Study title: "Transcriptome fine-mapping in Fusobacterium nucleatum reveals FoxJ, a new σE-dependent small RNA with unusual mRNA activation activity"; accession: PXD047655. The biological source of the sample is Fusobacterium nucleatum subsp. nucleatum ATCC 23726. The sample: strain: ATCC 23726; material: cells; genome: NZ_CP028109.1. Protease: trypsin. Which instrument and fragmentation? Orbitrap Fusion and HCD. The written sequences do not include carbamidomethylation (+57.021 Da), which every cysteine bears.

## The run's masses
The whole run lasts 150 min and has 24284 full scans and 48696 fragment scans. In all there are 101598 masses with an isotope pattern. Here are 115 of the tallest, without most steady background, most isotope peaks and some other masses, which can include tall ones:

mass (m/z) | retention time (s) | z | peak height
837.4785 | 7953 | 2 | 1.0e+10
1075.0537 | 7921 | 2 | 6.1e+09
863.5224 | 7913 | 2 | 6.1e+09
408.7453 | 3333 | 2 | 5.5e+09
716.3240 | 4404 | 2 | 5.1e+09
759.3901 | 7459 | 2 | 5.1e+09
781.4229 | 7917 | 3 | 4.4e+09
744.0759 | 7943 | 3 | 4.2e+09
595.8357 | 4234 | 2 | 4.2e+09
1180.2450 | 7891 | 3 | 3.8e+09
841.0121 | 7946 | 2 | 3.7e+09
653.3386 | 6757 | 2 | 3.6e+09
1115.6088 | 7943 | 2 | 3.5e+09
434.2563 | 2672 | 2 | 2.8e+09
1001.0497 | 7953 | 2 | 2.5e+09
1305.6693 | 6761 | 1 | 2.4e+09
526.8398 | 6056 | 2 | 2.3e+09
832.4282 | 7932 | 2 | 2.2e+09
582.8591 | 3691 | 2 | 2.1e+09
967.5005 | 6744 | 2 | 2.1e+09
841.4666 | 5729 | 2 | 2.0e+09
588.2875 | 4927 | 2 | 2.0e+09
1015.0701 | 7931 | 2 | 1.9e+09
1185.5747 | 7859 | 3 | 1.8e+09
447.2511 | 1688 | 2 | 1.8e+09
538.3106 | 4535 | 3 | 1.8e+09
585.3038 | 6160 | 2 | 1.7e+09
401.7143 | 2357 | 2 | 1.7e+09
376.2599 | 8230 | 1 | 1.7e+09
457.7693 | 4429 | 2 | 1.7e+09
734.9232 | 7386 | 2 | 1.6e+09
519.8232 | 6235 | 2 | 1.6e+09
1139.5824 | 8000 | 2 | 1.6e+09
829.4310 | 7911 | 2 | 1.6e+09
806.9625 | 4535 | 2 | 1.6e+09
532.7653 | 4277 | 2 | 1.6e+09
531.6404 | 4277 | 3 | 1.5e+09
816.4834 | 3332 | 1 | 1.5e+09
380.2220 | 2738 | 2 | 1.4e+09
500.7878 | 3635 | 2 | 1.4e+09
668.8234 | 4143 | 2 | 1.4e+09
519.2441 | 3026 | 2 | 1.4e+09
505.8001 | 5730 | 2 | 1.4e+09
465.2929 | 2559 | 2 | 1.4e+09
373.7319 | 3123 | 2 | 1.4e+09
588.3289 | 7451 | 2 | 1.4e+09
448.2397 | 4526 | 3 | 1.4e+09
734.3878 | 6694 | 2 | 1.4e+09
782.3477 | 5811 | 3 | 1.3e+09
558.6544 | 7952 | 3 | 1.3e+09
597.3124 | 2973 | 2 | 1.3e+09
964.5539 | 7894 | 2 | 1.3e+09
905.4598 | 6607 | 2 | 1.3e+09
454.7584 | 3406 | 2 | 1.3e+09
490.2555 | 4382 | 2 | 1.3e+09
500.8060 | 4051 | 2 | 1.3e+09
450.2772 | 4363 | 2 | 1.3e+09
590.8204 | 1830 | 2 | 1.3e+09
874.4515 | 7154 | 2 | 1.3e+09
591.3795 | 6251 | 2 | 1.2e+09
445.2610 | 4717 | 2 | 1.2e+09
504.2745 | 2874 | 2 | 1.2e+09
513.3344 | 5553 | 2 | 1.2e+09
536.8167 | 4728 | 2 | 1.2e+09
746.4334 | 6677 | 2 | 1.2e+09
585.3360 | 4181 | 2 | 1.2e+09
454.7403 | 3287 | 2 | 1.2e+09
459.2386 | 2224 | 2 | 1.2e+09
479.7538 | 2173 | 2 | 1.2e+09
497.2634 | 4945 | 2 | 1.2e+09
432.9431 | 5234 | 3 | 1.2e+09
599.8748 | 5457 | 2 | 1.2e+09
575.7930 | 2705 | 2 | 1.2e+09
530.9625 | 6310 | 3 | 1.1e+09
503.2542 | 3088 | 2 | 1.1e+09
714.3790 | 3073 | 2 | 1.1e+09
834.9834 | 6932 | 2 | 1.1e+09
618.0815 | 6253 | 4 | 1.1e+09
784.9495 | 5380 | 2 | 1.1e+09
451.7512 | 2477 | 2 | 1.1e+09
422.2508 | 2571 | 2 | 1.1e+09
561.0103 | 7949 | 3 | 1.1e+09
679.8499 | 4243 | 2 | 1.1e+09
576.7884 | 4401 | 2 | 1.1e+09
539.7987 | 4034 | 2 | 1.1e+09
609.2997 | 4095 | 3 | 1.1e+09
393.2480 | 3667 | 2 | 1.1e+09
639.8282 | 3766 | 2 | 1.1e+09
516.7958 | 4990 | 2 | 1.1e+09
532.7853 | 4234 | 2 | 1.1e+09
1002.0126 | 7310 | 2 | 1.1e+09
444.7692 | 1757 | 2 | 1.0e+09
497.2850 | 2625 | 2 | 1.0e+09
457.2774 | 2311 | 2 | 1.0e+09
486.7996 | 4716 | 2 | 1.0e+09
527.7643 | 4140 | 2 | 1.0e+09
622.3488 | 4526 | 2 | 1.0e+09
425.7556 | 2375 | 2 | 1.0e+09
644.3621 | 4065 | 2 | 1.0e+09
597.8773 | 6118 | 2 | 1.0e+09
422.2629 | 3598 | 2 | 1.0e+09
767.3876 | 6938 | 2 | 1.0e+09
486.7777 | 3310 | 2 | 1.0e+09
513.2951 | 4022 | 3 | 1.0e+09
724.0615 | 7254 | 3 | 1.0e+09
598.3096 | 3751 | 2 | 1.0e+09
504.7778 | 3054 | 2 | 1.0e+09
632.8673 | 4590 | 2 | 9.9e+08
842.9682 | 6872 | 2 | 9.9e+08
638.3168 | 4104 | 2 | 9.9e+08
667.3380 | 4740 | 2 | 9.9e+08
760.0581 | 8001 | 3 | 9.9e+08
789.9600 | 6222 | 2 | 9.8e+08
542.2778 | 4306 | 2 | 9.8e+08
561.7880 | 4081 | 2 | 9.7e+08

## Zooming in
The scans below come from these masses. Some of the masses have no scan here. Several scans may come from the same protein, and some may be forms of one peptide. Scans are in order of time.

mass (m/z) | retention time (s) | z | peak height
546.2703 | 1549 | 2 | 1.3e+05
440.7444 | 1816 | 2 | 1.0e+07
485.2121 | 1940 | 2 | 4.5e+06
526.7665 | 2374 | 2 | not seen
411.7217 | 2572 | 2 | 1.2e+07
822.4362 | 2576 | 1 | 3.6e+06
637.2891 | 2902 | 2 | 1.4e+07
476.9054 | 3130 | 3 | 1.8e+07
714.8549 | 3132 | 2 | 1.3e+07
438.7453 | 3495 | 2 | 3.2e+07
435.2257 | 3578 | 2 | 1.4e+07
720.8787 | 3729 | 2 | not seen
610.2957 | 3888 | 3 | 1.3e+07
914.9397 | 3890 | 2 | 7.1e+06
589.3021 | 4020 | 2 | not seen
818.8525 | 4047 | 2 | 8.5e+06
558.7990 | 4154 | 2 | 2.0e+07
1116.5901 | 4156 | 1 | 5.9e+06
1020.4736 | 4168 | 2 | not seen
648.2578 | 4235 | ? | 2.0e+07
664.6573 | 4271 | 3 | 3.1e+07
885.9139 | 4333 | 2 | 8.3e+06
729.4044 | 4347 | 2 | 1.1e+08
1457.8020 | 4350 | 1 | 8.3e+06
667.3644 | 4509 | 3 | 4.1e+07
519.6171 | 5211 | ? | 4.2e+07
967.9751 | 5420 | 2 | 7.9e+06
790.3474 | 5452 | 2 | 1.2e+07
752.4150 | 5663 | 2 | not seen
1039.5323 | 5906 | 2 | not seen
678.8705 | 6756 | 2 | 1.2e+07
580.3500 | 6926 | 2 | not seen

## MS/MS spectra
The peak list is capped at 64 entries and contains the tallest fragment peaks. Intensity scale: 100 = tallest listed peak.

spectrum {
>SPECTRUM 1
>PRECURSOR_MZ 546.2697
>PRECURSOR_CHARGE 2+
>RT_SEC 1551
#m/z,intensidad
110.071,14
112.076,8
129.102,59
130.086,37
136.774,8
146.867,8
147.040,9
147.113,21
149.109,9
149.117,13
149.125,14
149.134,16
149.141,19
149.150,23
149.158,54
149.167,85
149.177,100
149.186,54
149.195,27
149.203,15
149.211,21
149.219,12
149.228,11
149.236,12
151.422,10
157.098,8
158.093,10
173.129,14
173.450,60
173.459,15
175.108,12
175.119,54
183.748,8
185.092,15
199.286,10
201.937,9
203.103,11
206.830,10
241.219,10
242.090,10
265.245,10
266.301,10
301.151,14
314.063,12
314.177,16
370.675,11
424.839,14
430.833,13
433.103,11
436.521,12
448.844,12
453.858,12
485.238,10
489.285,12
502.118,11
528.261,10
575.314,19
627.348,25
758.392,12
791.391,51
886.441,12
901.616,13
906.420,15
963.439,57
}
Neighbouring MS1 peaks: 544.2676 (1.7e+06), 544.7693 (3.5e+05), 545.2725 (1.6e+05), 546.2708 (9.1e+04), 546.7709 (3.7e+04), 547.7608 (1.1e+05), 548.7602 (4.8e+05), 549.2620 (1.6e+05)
Fragment ions:
mz,ion
175.119,y1
575.314,y5
791.391,y7
906.420,y8
963.439,y9
301.151,b3
158.093,y1-NH3
Likeliest peptide: KGN[Deamidated]TDEAISR (very high, 99%)
Source protein: Tetratricopeptide repeat protein (HMPREF0397_1026, D5RCU1)

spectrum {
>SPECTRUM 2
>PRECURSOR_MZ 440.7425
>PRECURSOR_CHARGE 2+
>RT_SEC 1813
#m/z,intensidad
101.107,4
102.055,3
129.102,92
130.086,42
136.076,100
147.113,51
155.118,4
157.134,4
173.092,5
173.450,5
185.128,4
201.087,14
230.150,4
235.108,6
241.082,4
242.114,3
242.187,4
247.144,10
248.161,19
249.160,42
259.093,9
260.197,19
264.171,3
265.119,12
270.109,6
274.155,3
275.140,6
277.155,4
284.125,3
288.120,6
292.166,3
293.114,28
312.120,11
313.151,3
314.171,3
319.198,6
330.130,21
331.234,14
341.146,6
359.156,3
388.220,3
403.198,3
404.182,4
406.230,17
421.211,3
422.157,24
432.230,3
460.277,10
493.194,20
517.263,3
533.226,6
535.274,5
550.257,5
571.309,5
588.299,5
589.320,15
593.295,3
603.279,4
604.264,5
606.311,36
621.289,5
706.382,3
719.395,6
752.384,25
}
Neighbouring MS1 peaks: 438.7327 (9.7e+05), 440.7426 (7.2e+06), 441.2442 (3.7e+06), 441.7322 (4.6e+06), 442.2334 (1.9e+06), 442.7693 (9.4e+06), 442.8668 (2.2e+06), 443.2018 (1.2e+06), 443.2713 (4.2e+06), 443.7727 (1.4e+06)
Fragment ions:
mz,ion
147.113,y1
260.197,y2
331.234,y3
460.277,y4
589.320,y5
752.384,y6
292.166,b2
421.211,b3
550.257,b4
621.289,b5
129.102,y1-H2O
130.086,y1-NH3
242.187,y2-H2O
571.309,y5-H2O
274.155,b2-H2O
275.140,b2-NH3
403.198,b3-H2O
404.182,b3-NH3
533.226,b4-NH3
603.279,b5-H2O
604.264,b5-NH3
101.107,a1
264.171,a2
593.295,a5
432.230,p-NH3++
157.134,AL-CO internal
173.092,EA-CO internal
185.128,AL internal
201.087,EA internal
241.082,EE-H2O internal
259.093,EE internal
265.119,YE-CO internal
293.114,YE internal
312.120,EEA-H2O internal
314.171,EAL internal
330.130,EEA internal
422.157,YEE internal
493.194,YEEA internal
102.055,E immonium
136.076,Y immonium
Likeliest peptide: KYEEALK (low, 50%) / KYEEAIK (low, 50%)
Mass alone cannot separate the I and L versions.
Source protein: Tetratricopeptide repeat protein (HMPREF0397_1026, D5RCU1)

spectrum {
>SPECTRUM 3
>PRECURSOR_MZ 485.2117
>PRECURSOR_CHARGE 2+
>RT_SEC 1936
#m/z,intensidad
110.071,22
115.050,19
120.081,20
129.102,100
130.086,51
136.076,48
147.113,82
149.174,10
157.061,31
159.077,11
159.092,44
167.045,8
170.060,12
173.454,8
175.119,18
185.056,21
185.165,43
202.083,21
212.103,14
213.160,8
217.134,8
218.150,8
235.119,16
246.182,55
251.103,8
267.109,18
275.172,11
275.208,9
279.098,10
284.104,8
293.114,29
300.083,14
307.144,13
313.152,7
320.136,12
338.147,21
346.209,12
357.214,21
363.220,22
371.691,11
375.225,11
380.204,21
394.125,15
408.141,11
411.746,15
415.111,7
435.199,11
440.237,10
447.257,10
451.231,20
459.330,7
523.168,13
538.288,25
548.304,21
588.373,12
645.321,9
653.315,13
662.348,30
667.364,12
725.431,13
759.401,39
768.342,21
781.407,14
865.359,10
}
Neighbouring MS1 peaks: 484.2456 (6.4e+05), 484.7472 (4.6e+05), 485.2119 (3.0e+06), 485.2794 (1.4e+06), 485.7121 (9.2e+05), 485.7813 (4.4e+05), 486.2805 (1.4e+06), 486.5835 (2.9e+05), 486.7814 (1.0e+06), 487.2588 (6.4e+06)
Fragment ions:
mz,ion
147.113,y1
246.182,y2
375.225,y3
538.288,y4
653.315,y5
768.342,y6
202.083,b2
129.102,y1-H2O
130.086,y1-NH3
357.214,y3-H2O
865.359,y7-NH3
185.056,b2-NH3
300.083,b3-NH3
415.111,b4-NH3
394.125,DDY internal
408.141,DYE internal
523.168,DDYE internal
136.076,Y immonium
Likeliest peptide: SNDDYEVK (very high, 99%)
Source protein: Uncharacterized protein (HMPREF0397_1984, D5RFJ9)

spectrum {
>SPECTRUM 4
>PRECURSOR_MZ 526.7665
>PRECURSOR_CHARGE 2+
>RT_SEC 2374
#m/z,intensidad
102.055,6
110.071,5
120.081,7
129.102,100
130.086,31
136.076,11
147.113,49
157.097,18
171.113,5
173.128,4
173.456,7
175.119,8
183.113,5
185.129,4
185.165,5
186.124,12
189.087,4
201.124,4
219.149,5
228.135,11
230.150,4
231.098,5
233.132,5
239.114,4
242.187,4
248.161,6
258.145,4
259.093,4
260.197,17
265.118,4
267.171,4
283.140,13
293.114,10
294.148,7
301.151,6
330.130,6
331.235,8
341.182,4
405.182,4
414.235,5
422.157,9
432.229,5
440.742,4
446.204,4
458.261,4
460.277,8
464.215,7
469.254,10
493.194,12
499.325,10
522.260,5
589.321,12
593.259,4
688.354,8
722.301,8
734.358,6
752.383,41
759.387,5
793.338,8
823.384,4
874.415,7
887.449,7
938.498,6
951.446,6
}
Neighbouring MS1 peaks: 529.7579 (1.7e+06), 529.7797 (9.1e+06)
Fragment ions:
mz,ion
147.113,y1
260.197,y2
331.235,y3
460.277,y4
589.321,y5
752.383,y6
440.742,y7++
469.254,y8++
301.151,b3
464.215,b4
593.259,b5
722.301,b6
793.338,b7
129.102,y1-H2O
130.086,y1-NH3
242.187,y2-H2O
432.229,y7-NH3++
283.140,b3-H2O
446.204,b4-H2O
185.129,AL internal
186.124,GK internal
231.098,EE-CO internal
259.093,EE internal
265.118,YE-CO internal
293.114,YE internal
330.130,EEA internal
422.157,YEE internal
493.194,YEEA internal
102.055,E immonium
136.076,Y immonium
Likeliest peptide: N[Deamidated]GKYEEALK (very high, 99%)
Source protein: Tetratricopeptide repeat protein (HMPREF0397_1026, D5RCU1)

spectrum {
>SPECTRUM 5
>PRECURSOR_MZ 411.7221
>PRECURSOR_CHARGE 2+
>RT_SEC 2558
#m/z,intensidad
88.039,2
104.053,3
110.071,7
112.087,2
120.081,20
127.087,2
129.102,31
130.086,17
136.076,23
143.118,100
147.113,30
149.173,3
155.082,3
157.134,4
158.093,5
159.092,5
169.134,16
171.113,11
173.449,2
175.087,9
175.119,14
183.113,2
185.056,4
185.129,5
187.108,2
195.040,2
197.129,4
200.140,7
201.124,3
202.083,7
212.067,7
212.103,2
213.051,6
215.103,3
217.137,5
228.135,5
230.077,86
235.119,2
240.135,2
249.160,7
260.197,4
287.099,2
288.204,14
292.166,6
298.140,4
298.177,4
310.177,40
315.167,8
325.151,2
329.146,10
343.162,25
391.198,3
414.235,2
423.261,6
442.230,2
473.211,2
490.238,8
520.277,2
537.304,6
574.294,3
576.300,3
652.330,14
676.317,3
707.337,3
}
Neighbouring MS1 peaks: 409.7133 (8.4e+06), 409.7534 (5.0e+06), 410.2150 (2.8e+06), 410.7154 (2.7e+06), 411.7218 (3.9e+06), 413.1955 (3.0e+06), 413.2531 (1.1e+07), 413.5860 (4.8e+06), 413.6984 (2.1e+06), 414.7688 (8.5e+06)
Fragment ions:
mz,ion
147.113,y1
310.177,y2
423.261,y3
537.304,y4
652.330,y5
171.113,b2
129.102,y1-H2O
130.086,y1-NH3
292.166,y2-H2O
520.277,y4-NH3
143.118,a2
329.146,VDN internal
343.162,DNL internal
391.198,NLY internal
442.230,VDNL internal
88.039,D immonium
136.076,Y immonium
Likeliest peptide: AVDNLYK (very high, 99%)
Source protein: Tetratricopeptide repeat protein (HMPREF0397_1026, D5RCU1)

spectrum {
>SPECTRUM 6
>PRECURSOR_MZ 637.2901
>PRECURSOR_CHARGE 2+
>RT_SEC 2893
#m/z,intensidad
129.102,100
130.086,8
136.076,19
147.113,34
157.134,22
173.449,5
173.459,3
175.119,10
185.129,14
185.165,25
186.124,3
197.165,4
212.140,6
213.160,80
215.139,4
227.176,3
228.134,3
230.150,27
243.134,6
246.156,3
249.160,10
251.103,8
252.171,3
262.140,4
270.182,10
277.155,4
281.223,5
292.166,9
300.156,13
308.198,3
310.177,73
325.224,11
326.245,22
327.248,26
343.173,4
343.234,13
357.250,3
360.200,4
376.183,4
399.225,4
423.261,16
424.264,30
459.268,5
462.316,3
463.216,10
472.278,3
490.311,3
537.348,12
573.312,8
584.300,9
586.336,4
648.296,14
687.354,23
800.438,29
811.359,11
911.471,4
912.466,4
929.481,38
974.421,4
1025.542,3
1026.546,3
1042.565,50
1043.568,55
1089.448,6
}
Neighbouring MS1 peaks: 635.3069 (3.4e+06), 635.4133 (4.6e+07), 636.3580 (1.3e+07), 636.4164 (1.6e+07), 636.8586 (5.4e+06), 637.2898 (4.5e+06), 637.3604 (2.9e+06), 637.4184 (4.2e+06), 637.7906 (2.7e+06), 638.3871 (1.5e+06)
Fragment ions:
mz,ion
147.113,y1
262.140,y2
376.183,y3
648.296,y6
974.421,y8
1089.448,y9
185.129,b2
300.156,b3
463.216,b4
811.359,b7
129.102,y1-H2O
130.086,y1-NH3
157.134,a2
136.076,Y immonium
Likeliest peptide: ALDYYGQSNDK (very high, 99%)
Source protein: Tetratricopeptide repeat protein (HMPREF0397_1026, D5RCU1)
Probable co-eluting peptide: TKLELNNVNAR (2+), giving y1 175.119, b2 230.150, y2 246.156, b3 343.234, y3 360.200, y4 459.268, b4 472.278, y5 573.312, y6 687.354, y7 800.438, y8 929.481, y9 1042.565

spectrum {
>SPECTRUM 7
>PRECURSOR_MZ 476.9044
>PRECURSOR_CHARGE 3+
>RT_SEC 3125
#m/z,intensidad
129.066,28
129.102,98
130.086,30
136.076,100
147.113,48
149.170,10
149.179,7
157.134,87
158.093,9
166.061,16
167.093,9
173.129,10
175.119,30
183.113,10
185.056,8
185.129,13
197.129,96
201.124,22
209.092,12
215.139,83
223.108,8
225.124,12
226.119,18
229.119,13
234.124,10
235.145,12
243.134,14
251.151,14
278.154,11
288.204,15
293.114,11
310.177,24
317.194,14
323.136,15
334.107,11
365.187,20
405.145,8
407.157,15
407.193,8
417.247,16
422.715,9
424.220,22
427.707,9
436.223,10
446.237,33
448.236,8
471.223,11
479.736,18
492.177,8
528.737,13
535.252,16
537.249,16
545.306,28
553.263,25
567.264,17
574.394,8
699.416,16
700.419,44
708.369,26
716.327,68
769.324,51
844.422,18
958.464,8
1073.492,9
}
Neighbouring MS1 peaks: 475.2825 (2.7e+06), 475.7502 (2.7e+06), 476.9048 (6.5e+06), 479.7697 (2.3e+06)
Fragment ions:
mz,ion
147.113,y1
310.177,y2
424.220,y3
553.263,y4
716.327,y5
844.422,y6
422.715,y6++
958.464,y7
479.736,y7++
1073.492,y8
537.249,y8++
243.134,b2
129.102,y1-H2O
130.086,y1-NH3
407.193,y3-NH3
535.252,y4-H2O
528.737,y8-NH3++
225.124,b2-H2O
215.139,a2
407.157,YEN internal
136.076,Y immonium
Likeliest peptide: EIIDNKYENYK (very high, 99%)
Source protein: Tetratricopeptide repeat protein (HMPREF0397_1026, D5RCU1)
Probable co-eluting peptide: AISDMASMK (2+), giving b2 185.129, y2 278.154, y3 365.187, y4 436.223, y5 567.264, y7 769.324

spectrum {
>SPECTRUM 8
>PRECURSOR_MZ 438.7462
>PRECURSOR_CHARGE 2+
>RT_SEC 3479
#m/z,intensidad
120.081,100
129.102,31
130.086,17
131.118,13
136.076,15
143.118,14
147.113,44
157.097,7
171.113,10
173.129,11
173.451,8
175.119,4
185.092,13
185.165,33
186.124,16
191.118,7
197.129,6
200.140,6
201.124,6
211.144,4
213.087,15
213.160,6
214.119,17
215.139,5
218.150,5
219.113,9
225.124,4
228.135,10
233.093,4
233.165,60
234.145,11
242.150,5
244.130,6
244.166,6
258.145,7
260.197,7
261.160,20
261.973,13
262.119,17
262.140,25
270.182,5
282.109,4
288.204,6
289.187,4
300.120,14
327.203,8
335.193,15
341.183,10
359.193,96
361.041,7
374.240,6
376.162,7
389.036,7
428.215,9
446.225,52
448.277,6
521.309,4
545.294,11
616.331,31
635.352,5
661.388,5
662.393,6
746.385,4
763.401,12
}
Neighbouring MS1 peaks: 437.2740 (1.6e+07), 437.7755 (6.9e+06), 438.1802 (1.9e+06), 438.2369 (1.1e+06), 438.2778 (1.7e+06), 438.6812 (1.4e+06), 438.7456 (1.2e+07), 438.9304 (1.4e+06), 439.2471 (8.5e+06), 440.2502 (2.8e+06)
Fragment ions:
mz,ion
147.113,y1
262.140,y2
359.193,y3
446.225,y4
545.294,y5
616.331,y6
763.401,y7
261.160,b2
129.102,y1-H2O
130.086,y1-NH3
244.130,y2-H2O
341.183,y3-H2O
428.215,y4-H2O
233.165,a2
143.118,AV-CO internal
157.097,SP-CO internal
171.113,AV internal
185.092,SP internal
191.118,FA-CO internal
213.087,PD internal
219.113,FA internal
258.145,AVS internal
282.109,SPD-H2O internal
300.120,SPD internal
120.081,F immonium
Likeliest peptide: LFAVSPDK (very high, 99%)
Source protein: Tetratricopeptide repeat protein (HMPREF0397_1026, D5RCU1)
Probable co-eluting peptide: VINVLTSK (2+), giving b2 213.160, y2 234.145, b3 327.203, y3 335.193, y4 448.277, y6 661.388

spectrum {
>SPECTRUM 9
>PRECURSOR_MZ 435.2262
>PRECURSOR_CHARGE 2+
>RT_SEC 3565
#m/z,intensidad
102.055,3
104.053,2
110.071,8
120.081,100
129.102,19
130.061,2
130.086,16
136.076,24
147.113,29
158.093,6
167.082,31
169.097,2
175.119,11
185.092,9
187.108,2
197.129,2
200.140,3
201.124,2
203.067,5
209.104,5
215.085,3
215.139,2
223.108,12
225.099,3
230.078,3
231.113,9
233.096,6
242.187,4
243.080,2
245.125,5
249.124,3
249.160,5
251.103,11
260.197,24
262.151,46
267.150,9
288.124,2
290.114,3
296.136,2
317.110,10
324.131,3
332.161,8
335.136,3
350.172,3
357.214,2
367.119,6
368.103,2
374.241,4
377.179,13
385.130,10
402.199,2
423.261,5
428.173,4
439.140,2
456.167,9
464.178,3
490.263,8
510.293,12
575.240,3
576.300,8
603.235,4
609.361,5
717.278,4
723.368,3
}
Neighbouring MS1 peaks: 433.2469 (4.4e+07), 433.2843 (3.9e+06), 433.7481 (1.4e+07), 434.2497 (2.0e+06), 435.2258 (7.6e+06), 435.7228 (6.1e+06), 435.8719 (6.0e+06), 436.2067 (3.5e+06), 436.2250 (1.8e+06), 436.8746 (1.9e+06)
Fragment ions:
mz,ion
147.113,y1
260.197,y2
423.261,y3
510.293,y4
609.361,y5
129.102,y1-H2O
130.086,y1-NH3
242.187,y2-H2O
243.080,b2-H2O
102.055,a1
233.096,a2
332.161,a3
350.172,VSY internal
104.053,M immonium
136.076,Y immonium
Likeliest peptide: EMVSYLK (very high, 99%)
Source protein: Tetratricopeptide repeat protein (HMPREF0397_1026, D5RCU1)
Probable co-eluting peptide: CSHAFNVLDSR (3+), giving y1 175.119, y2 262.151, y3 377.179, b3 385.130, b4 456.167, y4 490.263, b5 603.235, b6 717.278

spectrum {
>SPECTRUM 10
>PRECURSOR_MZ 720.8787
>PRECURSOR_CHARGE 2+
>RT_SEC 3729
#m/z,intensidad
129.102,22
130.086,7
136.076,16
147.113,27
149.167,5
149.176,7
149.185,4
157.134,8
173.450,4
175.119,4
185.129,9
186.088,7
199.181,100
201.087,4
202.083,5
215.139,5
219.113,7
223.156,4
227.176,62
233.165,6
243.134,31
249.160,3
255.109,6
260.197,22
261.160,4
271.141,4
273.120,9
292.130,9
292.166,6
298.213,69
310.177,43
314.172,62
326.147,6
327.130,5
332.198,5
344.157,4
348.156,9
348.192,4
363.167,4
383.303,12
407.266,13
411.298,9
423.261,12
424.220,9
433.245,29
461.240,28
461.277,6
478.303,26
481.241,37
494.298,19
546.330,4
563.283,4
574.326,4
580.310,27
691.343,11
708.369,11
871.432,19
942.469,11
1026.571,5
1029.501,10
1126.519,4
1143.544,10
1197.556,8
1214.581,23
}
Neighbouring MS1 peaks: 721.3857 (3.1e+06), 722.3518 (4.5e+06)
Fragment ions:
mz,ion
147.113,y1
310.177,y2
424.220,y3
481.241,y4
580.310,y5
708.369,y6
871.432,y7
942.469,y8
1029.501,y9
1143.544,y10
1214.581,y11
227.176,b2
298.213,b3
129.102,y1-H2O
130.086,y1-NH3
292.166,y2-H2O
563.283,y5-NH3
691.343,y6-NH3
1126.519,y10-NH3
1197.556,y11-NH3
199.181,a2
157.134,IA-CO internal
185.129,IA internal
186.088,AN internal
202.083,NS internal
255.109,ANS-H2O internal
271.141,VGN internal
273.120,ANS internal
292.130,YQ internal
344.157,ANSA internal
363.167,AYQ internal
136.076,Y immonium
Likeliest peptide: IIANSAYQVGNYK (very high, 99%)
Source protein: Tetratricopeptide repeat protein (HMPREF0397_1026, D5RCU1)

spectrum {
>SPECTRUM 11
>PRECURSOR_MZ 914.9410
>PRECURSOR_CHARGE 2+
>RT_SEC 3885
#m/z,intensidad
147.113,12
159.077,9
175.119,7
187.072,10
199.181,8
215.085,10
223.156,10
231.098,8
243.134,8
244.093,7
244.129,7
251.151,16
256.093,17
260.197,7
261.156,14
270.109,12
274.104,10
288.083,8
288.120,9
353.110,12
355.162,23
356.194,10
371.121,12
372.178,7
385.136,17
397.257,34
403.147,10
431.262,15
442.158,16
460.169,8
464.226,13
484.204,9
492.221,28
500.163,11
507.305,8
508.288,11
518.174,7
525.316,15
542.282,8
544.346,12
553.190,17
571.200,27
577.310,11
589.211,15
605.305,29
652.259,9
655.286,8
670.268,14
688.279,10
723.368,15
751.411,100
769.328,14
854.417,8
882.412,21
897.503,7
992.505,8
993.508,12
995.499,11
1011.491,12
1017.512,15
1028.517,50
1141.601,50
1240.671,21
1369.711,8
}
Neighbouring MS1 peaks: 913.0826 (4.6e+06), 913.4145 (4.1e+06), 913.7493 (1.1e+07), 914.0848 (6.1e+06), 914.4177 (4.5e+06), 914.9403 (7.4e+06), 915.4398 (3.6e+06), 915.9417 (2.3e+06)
Fragment ions:
mz,ion
147.113,y1
260.197,y2
397.257,y3
525.316,y4
751.411,y6
1028.517,y8
1141.601,y9
1240.671,y10
1369.711,y11
187.072,b2
460.169,b5
589.211,b6
688.279,b7
507.305,y4-H2O
508.288,y4-NH3
1011.491,y8-NH3
442.158,b5-H2O
571.200,b6-H2O
670.268,b7-H2O
159.077,a2
274.104,a3
223.156,HI-CO internal
231.098,TE internal
251.151,HI internal
270.109,GTE-H2O internal
288.083,DDG internal
288.120,GTE internal
355.162,PEQ internal
403.147,DGTE internal
492.221,PEQH internal
605.305,PEQHI internal
Likeliest peptide: ADDGTEVINYPEQHIK (very high, 98%)
Source protein: Uncharacterized protein (HMPREF0397_1984, D5RFJ9)

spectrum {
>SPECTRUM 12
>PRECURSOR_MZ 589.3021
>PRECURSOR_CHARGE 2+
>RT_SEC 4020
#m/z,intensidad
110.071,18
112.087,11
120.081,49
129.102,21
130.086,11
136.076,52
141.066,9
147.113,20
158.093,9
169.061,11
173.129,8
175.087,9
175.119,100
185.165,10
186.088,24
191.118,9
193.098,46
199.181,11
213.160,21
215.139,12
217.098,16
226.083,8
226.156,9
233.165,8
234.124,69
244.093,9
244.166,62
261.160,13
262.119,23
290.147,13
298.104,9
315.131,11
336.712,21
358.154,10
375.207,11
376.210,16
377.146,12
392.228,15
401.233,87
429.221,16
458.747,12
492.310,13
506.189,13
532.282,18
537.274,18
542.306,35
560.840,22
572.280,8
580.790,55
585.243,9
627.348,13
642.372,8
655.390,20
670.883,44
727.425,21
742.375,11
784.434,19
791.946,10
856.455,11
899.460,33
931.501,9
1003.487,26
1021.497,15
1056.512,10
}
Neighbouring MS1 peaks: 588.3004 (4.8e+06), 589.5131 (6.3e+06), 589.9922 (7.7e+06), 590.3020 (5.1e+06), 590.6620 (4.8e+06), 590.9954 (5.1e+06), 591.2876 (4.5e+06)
Fragment ions:
mz,ion
175.119,y1
290.147,y2
336.712,y5++
401.233,y6++
458.747,y7++
532.282,y8++
262.119,b2
377.146,b3
506.189,b4
1003.487,b8
158.093,y1-NH3
429.221,y3-NH3
542.306,y4-NH3
655.390,y5-NH3
784.434,y6-NH3
392.228,y6-H2O++
899.460,y7-NH3
234.124,a2
580.790,p-NH3++
112.087,R-NH3 immonium
120.081,F immonium
Likeliest peptide: NFDEIIRDR (very high, 99%)
Source protein: Tetratricopeptide repeat protein (HMPREF0397_1026, D5RCU1)

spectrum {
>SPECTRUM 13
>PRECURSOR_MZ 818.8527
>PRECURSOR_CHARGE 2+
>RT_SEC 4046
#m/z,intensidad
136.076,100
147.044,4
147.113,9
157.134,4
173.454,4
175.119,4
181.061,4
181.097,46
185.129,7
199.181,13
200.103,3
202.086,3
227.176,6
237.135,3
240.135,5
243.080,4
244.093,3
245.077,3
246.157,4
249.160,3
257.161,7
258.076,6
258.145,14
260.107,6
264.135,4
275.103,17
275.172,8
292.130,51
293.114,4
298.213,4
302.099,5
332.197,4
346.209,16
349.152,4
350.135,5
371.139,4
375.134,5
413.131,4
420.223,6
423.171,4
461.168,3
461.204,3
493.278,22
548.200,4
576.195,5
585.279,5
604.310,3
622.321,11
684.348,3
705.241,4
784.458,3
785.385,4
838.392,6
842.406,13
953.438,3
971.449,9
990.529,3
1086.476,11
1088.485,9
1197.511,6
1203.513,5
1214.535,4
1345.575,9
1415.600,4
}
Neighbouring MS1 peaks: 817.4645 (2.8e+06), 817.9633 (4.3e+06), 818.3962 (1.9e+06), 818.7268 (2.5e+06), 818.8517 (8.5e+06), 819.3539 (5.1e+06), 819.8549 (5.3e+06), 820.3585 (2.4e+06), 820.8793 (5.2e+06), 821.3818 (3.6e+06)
Fragment ions:
mz,ion
147.113,y1
275.172,y2
346.209,y3
493.278,y4
622.321,y5
785.385,y6
842.406,y7
971.449,y8
1086.476,y9
1214.535,y10
1345.575,y11
292.130,b2
423.171,b3
257.161,y2-H2O
258.145,y2-NH3
604.310,y5-H2O
953.438,y8-H2O
1197.511,y10-NH3
275.103,b2-NH3
264.135,a2
200.103,AQ internal
244.093,QD internal
245.077,DE internal
260.107,QM internal
293.114,YE internal
302.099,DEG internal
350.135,EGY internal
375.134,MQD internal
136.076,Y immonium
Likeliest peptide: YQMQDEGYEFAQK (very high, 99%)
Source protein: Uncharacterized protein (HMPREF0397_1984, D5RFJ9)

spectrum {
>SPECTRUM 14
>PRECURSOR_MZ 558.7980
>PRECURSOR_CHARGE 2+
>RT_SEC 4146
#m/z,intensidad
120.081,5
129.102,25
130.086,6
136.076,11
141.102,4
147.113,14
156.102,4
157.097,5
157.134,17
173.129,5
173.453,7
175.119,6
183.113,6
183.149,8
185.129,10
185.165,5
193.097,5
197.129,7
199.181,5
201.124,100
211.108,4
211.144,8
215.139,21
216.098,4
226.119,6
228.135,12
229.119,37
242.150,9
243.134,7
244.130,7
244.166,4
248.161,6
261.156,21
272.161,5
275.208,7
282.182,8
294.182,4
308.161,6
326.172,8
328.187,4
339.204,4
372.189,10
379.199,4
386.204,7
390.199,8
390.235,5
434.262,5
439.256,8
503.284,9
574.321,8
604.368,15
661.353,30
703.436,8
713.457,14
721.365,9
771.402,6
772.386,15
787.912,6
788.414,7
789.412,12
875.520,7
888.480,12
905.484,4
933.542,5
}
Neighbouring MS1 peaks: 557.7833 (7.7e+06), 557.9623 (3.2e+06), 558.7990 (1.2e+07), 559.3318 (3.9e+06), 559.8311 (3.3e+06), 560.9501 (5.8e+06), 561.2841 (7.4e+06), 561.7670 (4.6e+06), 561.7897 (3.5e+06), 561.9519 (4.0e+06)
Fragment ions:
mz,ion
147.113,y1
261.156,y2
390.199,y3
503.284,y4
574.321,y5
661.353,y6
789.412,y7
888.480,y8
229.119,b2
328.187,b3
129.102,y1-H2O
130.086,y1-NH3
244.130,y2-NH3
372.189,y3-H2O
771.402,y7-H2O
772.386,y7-NH3
386.204,y7-H2O++
211.108,b2-H2O
201.124,a2
157.134,AL-CO internal
185.129,AL internal
216.098,QS internal
228.135,VQ internal
272.161,SAL internal
Likeliest peptide: DIVQSALENK (very high, 99%)
Source protein: Uncharacterized protein (HMPREF0397_1984, D5RFJ9)
Probable co-eluting peptide: EITAVGLSVTK (2+), giving b2 243.134, y2 248.161, y4 434.262, y6 604.368, y7 703.436, y9 875.520

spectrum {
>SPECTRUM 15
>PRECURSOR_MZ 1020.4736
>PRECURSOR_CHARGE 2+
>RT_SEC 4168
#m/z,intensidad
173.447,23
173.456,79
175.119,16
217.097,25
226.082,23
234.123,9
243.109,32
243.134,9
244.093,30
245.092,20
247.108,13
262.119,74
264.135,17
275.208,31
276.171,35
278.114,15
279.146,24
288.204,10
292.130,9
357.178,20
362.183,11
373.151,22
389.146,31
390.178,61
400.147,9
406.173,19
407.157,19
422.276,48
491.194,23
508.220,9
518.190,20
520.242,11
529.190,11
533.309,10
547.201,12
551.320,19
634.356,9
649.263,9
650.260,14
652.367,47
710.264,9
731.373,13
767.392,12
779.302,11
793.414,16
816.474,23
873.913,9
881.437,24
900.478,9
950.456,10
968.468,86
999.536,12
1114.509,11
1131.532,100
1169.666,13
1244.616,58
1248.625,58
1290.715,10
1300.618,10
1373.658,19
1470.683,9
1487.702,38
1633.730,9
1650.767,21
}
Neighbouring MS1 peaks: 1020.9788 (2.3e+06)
Fragment ions:
mz,ion
275.208,y2
422.276,y3
551.320,y4
652.367,y5
767.392,y6
881.437,y7
968.468,y8
1131.532,y9
1244.616,y10
1373.658,y11
1487.702,y12
1650.767,y13
262.119,b2
390.178,b3
533.309,y4-H2O
634.356,y5-H2O
950.456,y8-H2O
1114.509,y9-NH3
1470.683,y12-NH3
1633.730,y13-NH3
245.092,b2-NH3
373.151,b3-NH3
650.260,b5-NH3
779.302,b6-NH3
234.123,a2
362.183,a3
226.082,NE-H2O internal
243.109,NQ internal
243.134,EL internal
244.093,NE internal
264.135,QY-CO internal
276.171,FK internal
278.114,YN internal
292.130,QY internal
357.178,NEL internal
389.146,YNE-H2O internal
406.173,NQY internal
407.157,YNE internal
520.242,YNEL internal
Likeliest peptide: FNQYNELYSNDTEFKK (very high, 99%)
Source protein: Tetratricopeptide repeat protein (HMPREF0397_1026, D5RCU1)

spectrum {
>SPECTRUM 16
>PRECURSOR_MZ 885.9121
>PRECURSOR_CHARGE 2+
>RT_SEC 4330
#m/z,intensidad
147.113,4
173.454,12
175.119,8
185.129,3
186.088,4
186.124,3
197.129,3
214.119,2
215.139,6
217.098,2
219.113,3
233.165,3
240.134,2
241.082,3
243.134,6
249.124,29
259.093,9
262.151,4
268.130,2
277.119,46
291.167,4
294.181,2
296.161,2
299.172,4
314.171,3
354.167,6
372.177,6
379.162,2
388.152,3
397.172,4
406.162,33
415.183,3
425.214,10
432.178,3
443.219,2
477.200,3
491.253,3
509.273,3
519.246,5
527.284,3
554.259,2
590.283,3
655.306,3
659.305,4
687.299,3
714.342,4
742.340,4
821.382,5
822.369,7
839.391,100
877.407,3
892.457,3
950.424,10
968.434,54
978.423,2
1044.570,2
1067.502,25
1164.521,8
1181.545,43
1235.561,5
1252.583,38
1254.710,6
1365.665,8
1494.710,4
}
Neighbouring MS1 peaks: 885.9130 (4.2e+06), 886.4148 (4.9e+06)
Fragment ions:
mz,ion
175.119,y1
262.151,y2
425.214,y3
554.259,y4
655.306,y5
742.340,y6
839.391,y7
968.434,y8
1067.502,y9
1181.545,y10
1252.583,y11
1365.665,y12
1494.710,y13
277.119,b2
406.162,b3
519.246,b4
590.283,b5
821.382,y7-H2O
822.369,y7-NH3
950.424,y8-H2O
1164.521,y10-NH3
1235.561,y11-NH3
388.152,b3-H2O
687.299,b6-NH3
249.124,a2
491.253,a4
877.407,p-NH3++
185.129,LA internal
186.088,AN internal
186.124,NV-CO internal
214.119,NV internal
215.139,EL-CO internal
241.082,EE-H2O internal
243.134,EL internal
259.093,EE internal
296.161,ELA-H2O internal
299.172,LAN internal
314.171,ELA internal
354.167,EEL-H2O internal
372.177,EEL internal
415.183,EPST internal
Likeliest peptide: FEELANVEPSTEYSR (very high, 99%)
Source protein: Tetratricopeptide repeat protein (HMPREF0397_1026, D5RCU1)

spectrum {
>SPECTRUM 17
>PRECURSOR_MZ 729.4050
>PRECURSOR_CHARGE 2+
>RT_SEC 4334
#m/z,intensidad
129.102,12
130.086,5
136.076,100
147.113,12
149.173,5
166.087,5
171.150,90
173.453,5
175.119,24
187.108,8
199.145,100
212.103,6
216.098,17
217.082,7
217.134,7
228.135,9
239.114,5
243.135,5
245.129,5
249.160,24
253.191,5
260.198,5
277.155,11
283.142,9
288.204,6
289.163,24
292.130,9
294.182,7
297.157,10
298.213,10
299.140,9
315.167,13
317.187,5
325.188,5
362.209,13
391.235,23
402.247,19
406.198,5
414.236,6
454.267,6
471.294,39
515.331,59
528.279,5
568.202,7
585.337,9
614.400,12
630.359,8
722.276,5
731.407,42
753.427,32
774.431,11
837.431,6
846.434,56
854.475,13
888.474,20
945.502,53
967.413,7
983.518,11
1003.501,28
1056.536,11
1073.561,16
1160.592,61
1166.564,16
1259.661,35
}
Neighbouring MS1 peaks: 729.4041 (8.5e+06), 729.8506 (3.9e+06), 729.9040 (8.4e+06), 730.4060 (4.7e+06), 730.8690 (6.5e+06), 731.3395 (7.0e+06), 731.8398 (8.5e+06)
Fragment ions:
mz,ion
175.119,y1
288.204,y2
515.331,y4
630.359,y5
731.407,y6
846.434,y7
945.502,y8
1073.561,y9
1160.592,y10
1259.661,y11
199.145,b2
298.213,b3
1056.536,y9-NH3
528.279,y9-H2O++
171.150,a2
187.108,VS internal
216.098,SQ internal
217.082,DT internal
228.135,QV internal
297.157,VSQ-H2O internal
315.167,VSQ internal
414.236,VVSQ internal
Likeliest peptide: VVVSQVDTDNIIR (very high, 99%)
Source protein: Tetratricopeptide repeat protein (HMPREF0397_1026, D5RCU1)

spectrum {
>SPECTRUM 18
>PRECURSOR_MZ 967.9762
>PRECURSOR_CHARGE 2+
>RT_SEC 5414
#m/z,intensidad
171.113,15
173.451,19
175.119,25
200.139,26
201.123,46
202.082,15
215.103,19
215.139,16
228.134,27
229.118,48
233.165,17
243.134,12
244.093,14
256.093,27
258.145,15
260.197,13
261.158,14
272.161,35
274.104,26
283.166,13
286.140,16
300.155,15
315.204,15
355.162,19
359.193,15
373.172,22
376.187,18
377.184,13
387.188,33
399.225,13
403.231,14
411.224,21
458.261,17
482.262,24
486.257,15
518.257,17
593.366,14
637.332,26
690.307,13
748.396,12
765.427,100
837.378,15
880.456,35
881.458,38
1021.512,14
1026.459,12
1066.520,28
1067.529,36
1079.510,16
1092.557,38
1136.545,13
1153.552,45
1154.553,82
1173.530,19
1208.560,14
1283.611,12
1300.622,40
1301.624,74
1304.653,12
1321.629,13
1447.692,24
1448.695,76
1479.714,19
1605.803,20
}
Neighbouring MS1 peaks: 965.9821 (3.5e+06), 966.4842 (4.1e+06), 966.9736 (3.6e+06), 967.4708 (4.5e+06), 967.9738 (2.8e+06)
Compared with scan 14, the neutral mass is about 818.36 Da heavier. Recurring here: that scan's b2. Shifted by that mass: scan 14's y2 to 1079.510 (y9 here), y3 to 1208.560 (y10 here), y4 to 1321.629 (y11 here), y6 to 1479.714 (y13 here).
Fragment ions:
mz,ion
175.119,y1
403.231,y3
518.257,y4
690.307,y6
837.378,y7
1079.510,y9
1208.560,y10
1321.629,y11
1479.714,y13
229.118,b2
201.123,a2
Likeliest peptide: DIVQSALENKFGDDVER (very high, 99%)
Source protein: Uncharacterized protein (HMPREF0397_1984, D5RFJ9)

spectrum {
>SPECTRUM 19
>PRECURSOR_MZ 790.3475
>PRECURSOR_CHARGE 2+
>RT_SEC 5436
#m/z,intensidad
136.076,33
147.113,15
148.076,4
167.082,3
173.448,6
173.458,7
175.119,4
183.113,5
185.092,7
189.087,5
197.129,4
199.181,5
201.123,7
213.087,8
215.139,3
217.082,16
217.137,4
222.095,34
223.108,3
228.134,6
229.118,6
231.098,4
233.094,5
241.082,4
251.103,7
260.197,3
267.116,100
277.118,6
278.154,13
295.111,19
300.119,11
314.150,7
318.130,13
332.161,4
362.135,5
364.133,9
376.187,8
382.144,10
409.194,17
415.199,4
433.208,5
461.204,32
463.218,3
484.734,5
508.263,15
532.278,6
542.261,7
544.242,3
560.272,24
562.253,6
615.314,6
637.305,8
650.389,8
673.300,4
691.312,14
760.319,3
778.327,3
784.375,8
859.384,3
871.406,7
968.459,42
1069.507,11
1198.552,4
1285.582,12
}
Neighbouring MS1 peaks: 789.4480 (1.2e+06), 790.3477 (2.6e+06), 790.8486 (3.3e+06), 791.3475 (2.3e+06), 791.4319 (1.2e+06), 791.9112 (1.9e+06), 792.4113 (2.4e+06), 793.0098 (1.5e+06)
Fragment ions:
mz,ion
147.113,y1
278.154,y2
409.194,y3
508.263,y4
637.305,y5
784.375,y6
871.406,y7
968.459,y8
484.734,y8++
1069.507,y9
1198.552,y10
1285.582,y11
295.111,b2
382.144,b3
364.133,b3-H2O
267.116,a2
167.082,PS-H2O internal
185.092,PS internal
189.087,SE-CO internal
201.123,EV-CO internal
213.087,ET-H2O internal
217.082,SE internal
223.108,YS-CO internal
229.118,EV internal
231.098,ET internal
233.094,YS-H2O internal
251.103,YS internal
277.118,FE internal
300.119,SET-H2O internal
314.150,PSF-H2O internal
318.130,SET internal
332.161,PSF internal
376.187,FEV internal
433.208,TPSF internal
461.204,PSFE internal
463.218,SFEV internal
560.272,PSFEV internal
691.312,PSFEVM internal
136.076,Y immonium
Likeliest peptide: MYSETPSFEVMMK (very high, 99%)
Source protein: Uncharacterized protein (HMPREF0397_1984, D5RFJ9)

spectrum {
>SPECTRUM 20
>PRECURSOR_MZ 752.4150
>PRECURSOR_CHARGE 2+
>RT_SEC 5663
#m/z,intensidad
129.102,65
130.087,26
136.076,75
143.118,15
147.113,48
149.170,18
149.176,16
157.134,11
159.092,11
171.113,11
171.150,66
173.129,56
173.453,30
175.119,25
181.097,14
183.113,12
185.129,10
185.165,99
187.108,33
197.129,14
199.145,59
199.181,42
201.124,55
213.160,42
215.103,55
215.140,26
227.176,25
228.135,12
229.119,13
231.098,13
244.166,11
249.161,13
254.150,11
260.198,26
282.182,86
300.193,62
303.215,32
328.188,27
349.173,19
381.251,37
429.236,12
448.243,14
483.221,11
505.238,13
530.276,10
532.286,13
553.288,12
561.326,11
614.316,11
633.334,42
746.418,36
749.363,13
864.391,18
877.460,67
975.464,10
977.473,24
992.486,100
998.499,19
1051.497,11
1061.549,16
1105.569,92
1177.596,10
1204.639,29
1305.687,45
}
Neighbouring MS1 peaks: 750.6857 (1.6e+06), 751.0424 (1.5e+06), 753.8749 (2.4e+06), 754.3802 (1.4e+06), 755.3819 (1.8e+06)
Fragment ions:
mz,ion
147.113,y1
303.215,y2
532.286,y4
633.334,y5
746.418,y6
877.460,y7
992.486,y8
1105.569,y9
553.288,y9++
1204.639,y10
1305.687,y11
199.145,b2
300.193,b3
129.102,y1-H2O
130.087,y1-NH3
975.464,y8-NH3
282.182,b3-H2O
381.251,b4-H2O
171.150,a2
173.129,VT-CO internal
183.113,VT-H2O internal
185.165,VI-CO internal
197.129,IT-H2O internal
201.124,VT internal
213.160,VI internal
215.140,IT internal
229.119,ID internal
328.188,VID internal
429.236,TVID internal
Likeliest peptide: VVTVIDMITNDRK (very high, 99%)
Source protein: Uncharacterized protein (HMPREF0397_1607, D5REH2)

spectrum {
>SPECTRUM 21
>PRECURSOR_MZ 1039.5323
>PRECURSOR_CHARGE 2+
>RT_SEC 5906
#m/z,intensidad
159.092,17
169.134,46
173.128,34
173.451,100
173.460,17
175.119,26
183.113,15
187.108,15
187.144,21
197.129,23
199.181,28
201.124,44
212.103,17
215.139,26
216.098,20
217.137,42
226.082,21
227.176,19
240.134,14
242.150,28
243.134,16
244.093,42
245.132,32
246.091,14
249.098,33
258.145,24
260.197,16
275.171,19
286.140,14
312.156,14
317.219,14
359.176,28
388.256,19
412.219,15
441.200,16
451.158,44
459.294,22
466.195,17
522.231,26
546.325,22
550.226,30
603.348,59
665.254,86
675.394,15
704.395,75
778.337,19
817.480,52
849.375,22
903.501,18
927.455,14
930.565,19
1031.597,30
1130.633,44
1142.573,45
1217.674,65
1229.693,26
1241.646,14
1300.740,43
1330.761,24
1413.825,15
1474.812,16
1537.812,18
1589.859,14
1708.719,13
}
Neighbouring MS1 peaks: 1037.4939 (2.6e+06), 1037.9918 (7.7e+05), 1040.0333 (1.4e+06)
Fragment ions:
mz,ion
675.394,y5
903.501,y7
1130.633,y9
1229.693,y10
1300.740,y11
1413.825,y12
249.098,b2
451.158,b4
550.226,b5
665.254,b6
778.337,b7
849.375,b8
522.231,a5
Likeliest peptide: [Gln->pyro-Glu]-QHSDVDIAVVQIDQFRPK (high, 90%)
Source protein: Uncharacterized protein (HMPREF0397_1984, D5RFJ9)
Probable co-eluting peptide: LMNEDGSLGETLLTGSALQK (2+), giving b2 245.132, y2 275.171, b3 359.176, y3 388.256, y4 459.294, y5 546.325, y6 603.348, y7 704.395, y8 817.480, y9 930.565, y12 1217.674, y13 1330.761, y15 1474.812

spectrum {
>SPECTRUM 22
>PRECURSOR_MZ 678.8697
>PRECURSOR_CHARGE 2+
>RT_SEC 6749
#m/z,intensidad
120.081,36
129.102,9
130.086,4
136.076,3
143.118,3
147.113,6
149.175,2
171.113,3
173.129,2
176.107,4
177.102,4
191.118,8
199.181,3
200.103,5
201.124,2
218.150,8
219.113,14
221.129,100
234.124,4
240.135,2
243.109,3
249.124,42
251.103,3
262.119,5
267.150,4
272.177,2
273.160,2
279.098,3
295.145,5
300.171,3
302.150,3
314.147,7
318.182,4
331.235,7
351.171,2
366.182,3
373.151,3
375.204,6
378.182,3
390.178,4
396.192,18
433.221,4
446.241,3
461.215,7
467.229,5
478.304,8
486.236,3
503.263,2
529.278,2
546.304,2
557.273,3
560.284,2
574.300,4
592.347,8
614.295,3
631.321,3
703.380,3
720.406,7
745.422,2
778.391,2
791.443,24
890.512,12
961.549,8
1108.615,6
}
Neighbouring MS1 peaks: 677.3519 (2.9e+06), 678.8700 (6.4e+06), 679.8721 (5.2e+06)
Fragment ions:
mz,ion
147.113,y1
218.150,y2
331.235,y3
478.304,y4
592.347,y5
720.406,y6
791.443,y7
890.512,y8
961.549,y9
1108.615,y10
249.124,b2
396.192,b3
467.229,b4
129.102,y1-H2O
130.086,y1-NH3
201.124,y2-NH3
703.380,y6-NH3
546.304,y10-NH3++
378.182,b3-H2O
221.129,a2
143.118,AV-CO internal
171.113,AV internal
191.118,FA-CO internal
200.103,AQ internal
219.113,FA internal
234.124,NF-CO internal
243.109,QN internal
262.119,NF internal
267.150,FF-CO internal
295.145,FF internal
314.147,AQN internal
318.182,FAV internal
366.182,FFA internal
375.204,NFL internal
390.178,QNF internal
446.241,NFLA internal
461.215,AQNF internal
503.263,QNFL internal
120.081,F immonium
Likeliest peptide: TFFAVAQNFLAK (very high, 99%)
Source protein: Tetratricopeptide repeat protein (HMPREF0397_1026, D5RCU1)

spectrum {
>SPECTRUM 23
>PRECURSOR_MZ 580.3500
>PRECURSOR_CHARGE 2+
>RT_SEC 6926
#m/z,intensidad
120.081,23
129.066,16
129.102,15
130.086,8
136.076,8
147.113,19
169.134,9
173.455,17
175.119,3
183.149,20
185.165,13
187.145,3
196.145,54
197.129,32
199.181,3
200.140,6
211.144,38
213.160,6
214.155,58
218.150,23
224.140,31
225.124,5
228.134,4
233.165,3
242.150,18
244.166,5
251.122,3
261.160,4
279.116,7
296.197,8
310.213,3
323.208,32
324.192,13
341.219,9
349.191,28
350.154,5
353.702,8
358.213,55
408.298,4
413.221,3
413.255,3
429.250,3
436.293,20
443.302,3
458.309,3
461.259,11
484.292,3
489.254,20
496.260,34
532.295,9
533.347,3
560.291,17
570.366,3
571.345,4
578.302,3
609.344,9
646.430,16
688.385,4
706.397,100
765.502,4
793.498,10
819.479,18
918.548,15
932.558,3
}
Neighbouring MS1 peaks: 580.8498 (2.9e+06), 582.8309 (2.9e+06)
Fragment ions:
mz,ion
147.113,y1
218.150,y2
349.191,y3
496.260,y4
609.344,y5
706.397,y6
353.702,y6++
819.479,y7
918.548,y8
242.150,b2
341.219,b3
129.102,y1-H2O
130.086,y1-NH3
200.140,y2-H2O
224.140,b2-H2O
225.124,b2-NH3
323.208,b3-H2O
324.192,b3-NH3
436.293,b4-H2O
533.347,b5-H2O
646.430,b6-H2O
793.498,b7-H2O
214.155,a2
571.345,p-H2O++
183.149,IP-CO internal
185.165,IV-CO internal
211.144,IP internal
213.160,IV internal
233.165,LF-CO internal
251.122,FM-CO internal
261.160,LF internal
279.116,FM internal
310.213,VIP internal
350.154,FMA internal
358.213,PLF internal
489.254,PLFM internal
560.291,PLFMA internal
120.081,F immonium
Likeliest peptide: QIVIPLFMAK (very high, 99%)
Source protein: Uncharacterized protein (HMPREF0397_1607, D5REH2)

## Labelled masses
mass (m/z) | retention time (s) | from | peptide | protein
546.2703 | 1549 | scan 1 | KGN[Deamidated]TDEAISR | Tetratricopeptide repeat protein (D5RCU1)
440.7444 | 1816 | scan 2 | KYEEALK (I or L uncertain) | Tetratricopeptide repeat protein (D5RCU1)
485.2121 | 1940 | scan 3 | SNDDYEVK | Uncharacterized protein (D5RFJ9)
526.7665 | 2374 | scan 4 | N[Deamidated]GKYEEALK | Tetratricopeptide repeat protein (D5RCU1)
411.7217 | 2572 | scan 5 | AVDNLYK | Tetratricopeptide repeat protein (D5RCU1)
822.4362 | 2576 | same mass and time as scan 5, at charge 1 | AVDNLYK | Tetratricopeptide repeat protein (D5RCU1)
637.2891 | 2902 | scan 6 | ALDYYGQSNDK | Tetratricopeptide repeat protein (D5RCU1)
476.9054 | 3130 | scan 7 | EIIDNKYENYK | Tetratricopeptide repeat protein (D5RCU1)
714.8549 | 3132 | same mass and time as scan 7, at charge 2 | EIIDNKYENYK | Tetratricopeptide repeat protein (D5RCU1)
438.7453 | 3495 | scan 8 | LFAVSPDK | Tetratricopeptide repeat protein (D5RCU1)
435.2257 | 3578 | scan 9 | EMVSYLK | Tetratricopeptide repeat protein (D5RCU1)
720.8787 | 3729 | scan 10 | IIANSAYQVGNYK | Tetratricopeptide repeat protein (D5RCU1)
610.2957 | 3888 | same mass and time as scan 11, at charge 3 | ADDGTEVINYPEQHIK | Uncharacterized protein (D5RFJ9)
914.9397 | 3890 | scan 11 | ADDGTEVINYPEQHIK | Uncharacterized protein (D5RFJ9)
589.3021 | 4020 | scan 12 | NFDEIIRDR | Tetratricopeptide repeat protein (D5RCU1)
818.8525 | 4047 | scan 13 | YQMQDEGYEFAQK | Uncharacterized protein (D5RFJ9)
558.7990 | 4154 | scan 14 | DIVQSALENK | Uncharacterized protein (D5RFJ9)
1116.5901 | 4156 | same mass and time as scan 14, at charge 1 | DIVQSALENK | Uncharacterized protein (D5RFJ9)
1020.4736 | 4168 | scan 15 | FNQYNELYSNDTEFKK | Tetratricopeptide repeat protein (D5RCU1)
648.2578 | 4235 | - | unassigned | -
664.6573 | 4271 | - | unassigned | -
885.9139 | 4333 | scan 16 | FEELANVEPSTEYSR | Tetratricopeptide repeat protein (D5RCU1)
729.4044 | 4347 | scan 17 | VVVSQVDTDNIIR | Tetratricopeptide repeat protein (D5RCU1)
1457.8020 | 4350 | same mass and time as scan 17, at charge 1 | VVVSQVDTDNIIR | Tetratricopeptide repeat protein (D5RCU1)
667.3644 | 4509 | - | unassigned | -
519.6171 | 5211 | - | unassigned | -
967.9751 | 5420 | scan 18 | DIVQSALENKFGDDVER | Uncharacterized protein (D5RFJ9)
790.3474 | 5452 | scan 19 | MYSETPSFEVMMK | Uncharacterized protein (D5RFJ9)
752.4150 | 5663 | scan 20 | VVTVIDMITNDRK | Uncharacterized protein (D5REH2)
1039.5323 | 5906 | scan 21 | [Gln->pyro-Glu]-QHSDVDIAVVQIDQFRPK | Uncharacterized protein (D5RFJ9)
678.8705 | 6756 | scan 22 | TFFAVAQNFLAK | Tetratricopeptide repeat protein (D5RCU1)
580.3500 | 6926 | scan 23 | QIVIPLFMAK | Uncharacterized protein (D5REH2)

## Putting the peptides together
- Scans 1, 2, 4, 5, 6, 7, 8, 9, 10, 12, 15, 16, 17 and 22: 14 peptides of Tetratricopeptide repeat protein (HMPREF0397_1026, D5RCU1). These scans cover residues 26-32, 129-140, 152-162, 198-204, 211-235, 287-297, 313-321, 348-356, 362-387, 396-403 and 426-441 of its 936 residues.
- Scans 3, 11, 13, 14, 18, 19 and 21: 7 peptides of Uncharacterized protein (HMPREF0397_1984, D5RFJ9). These scans cover residues 48-68, 83-100, 124-140, 186-201 and 226-238 of its 318 residues.
- Scans 20 and 23: 2 peptides of Uncharacterized protein (HMPREF0397_1607, D5REH2). These scans cover residues 119-141 of its 161 residues.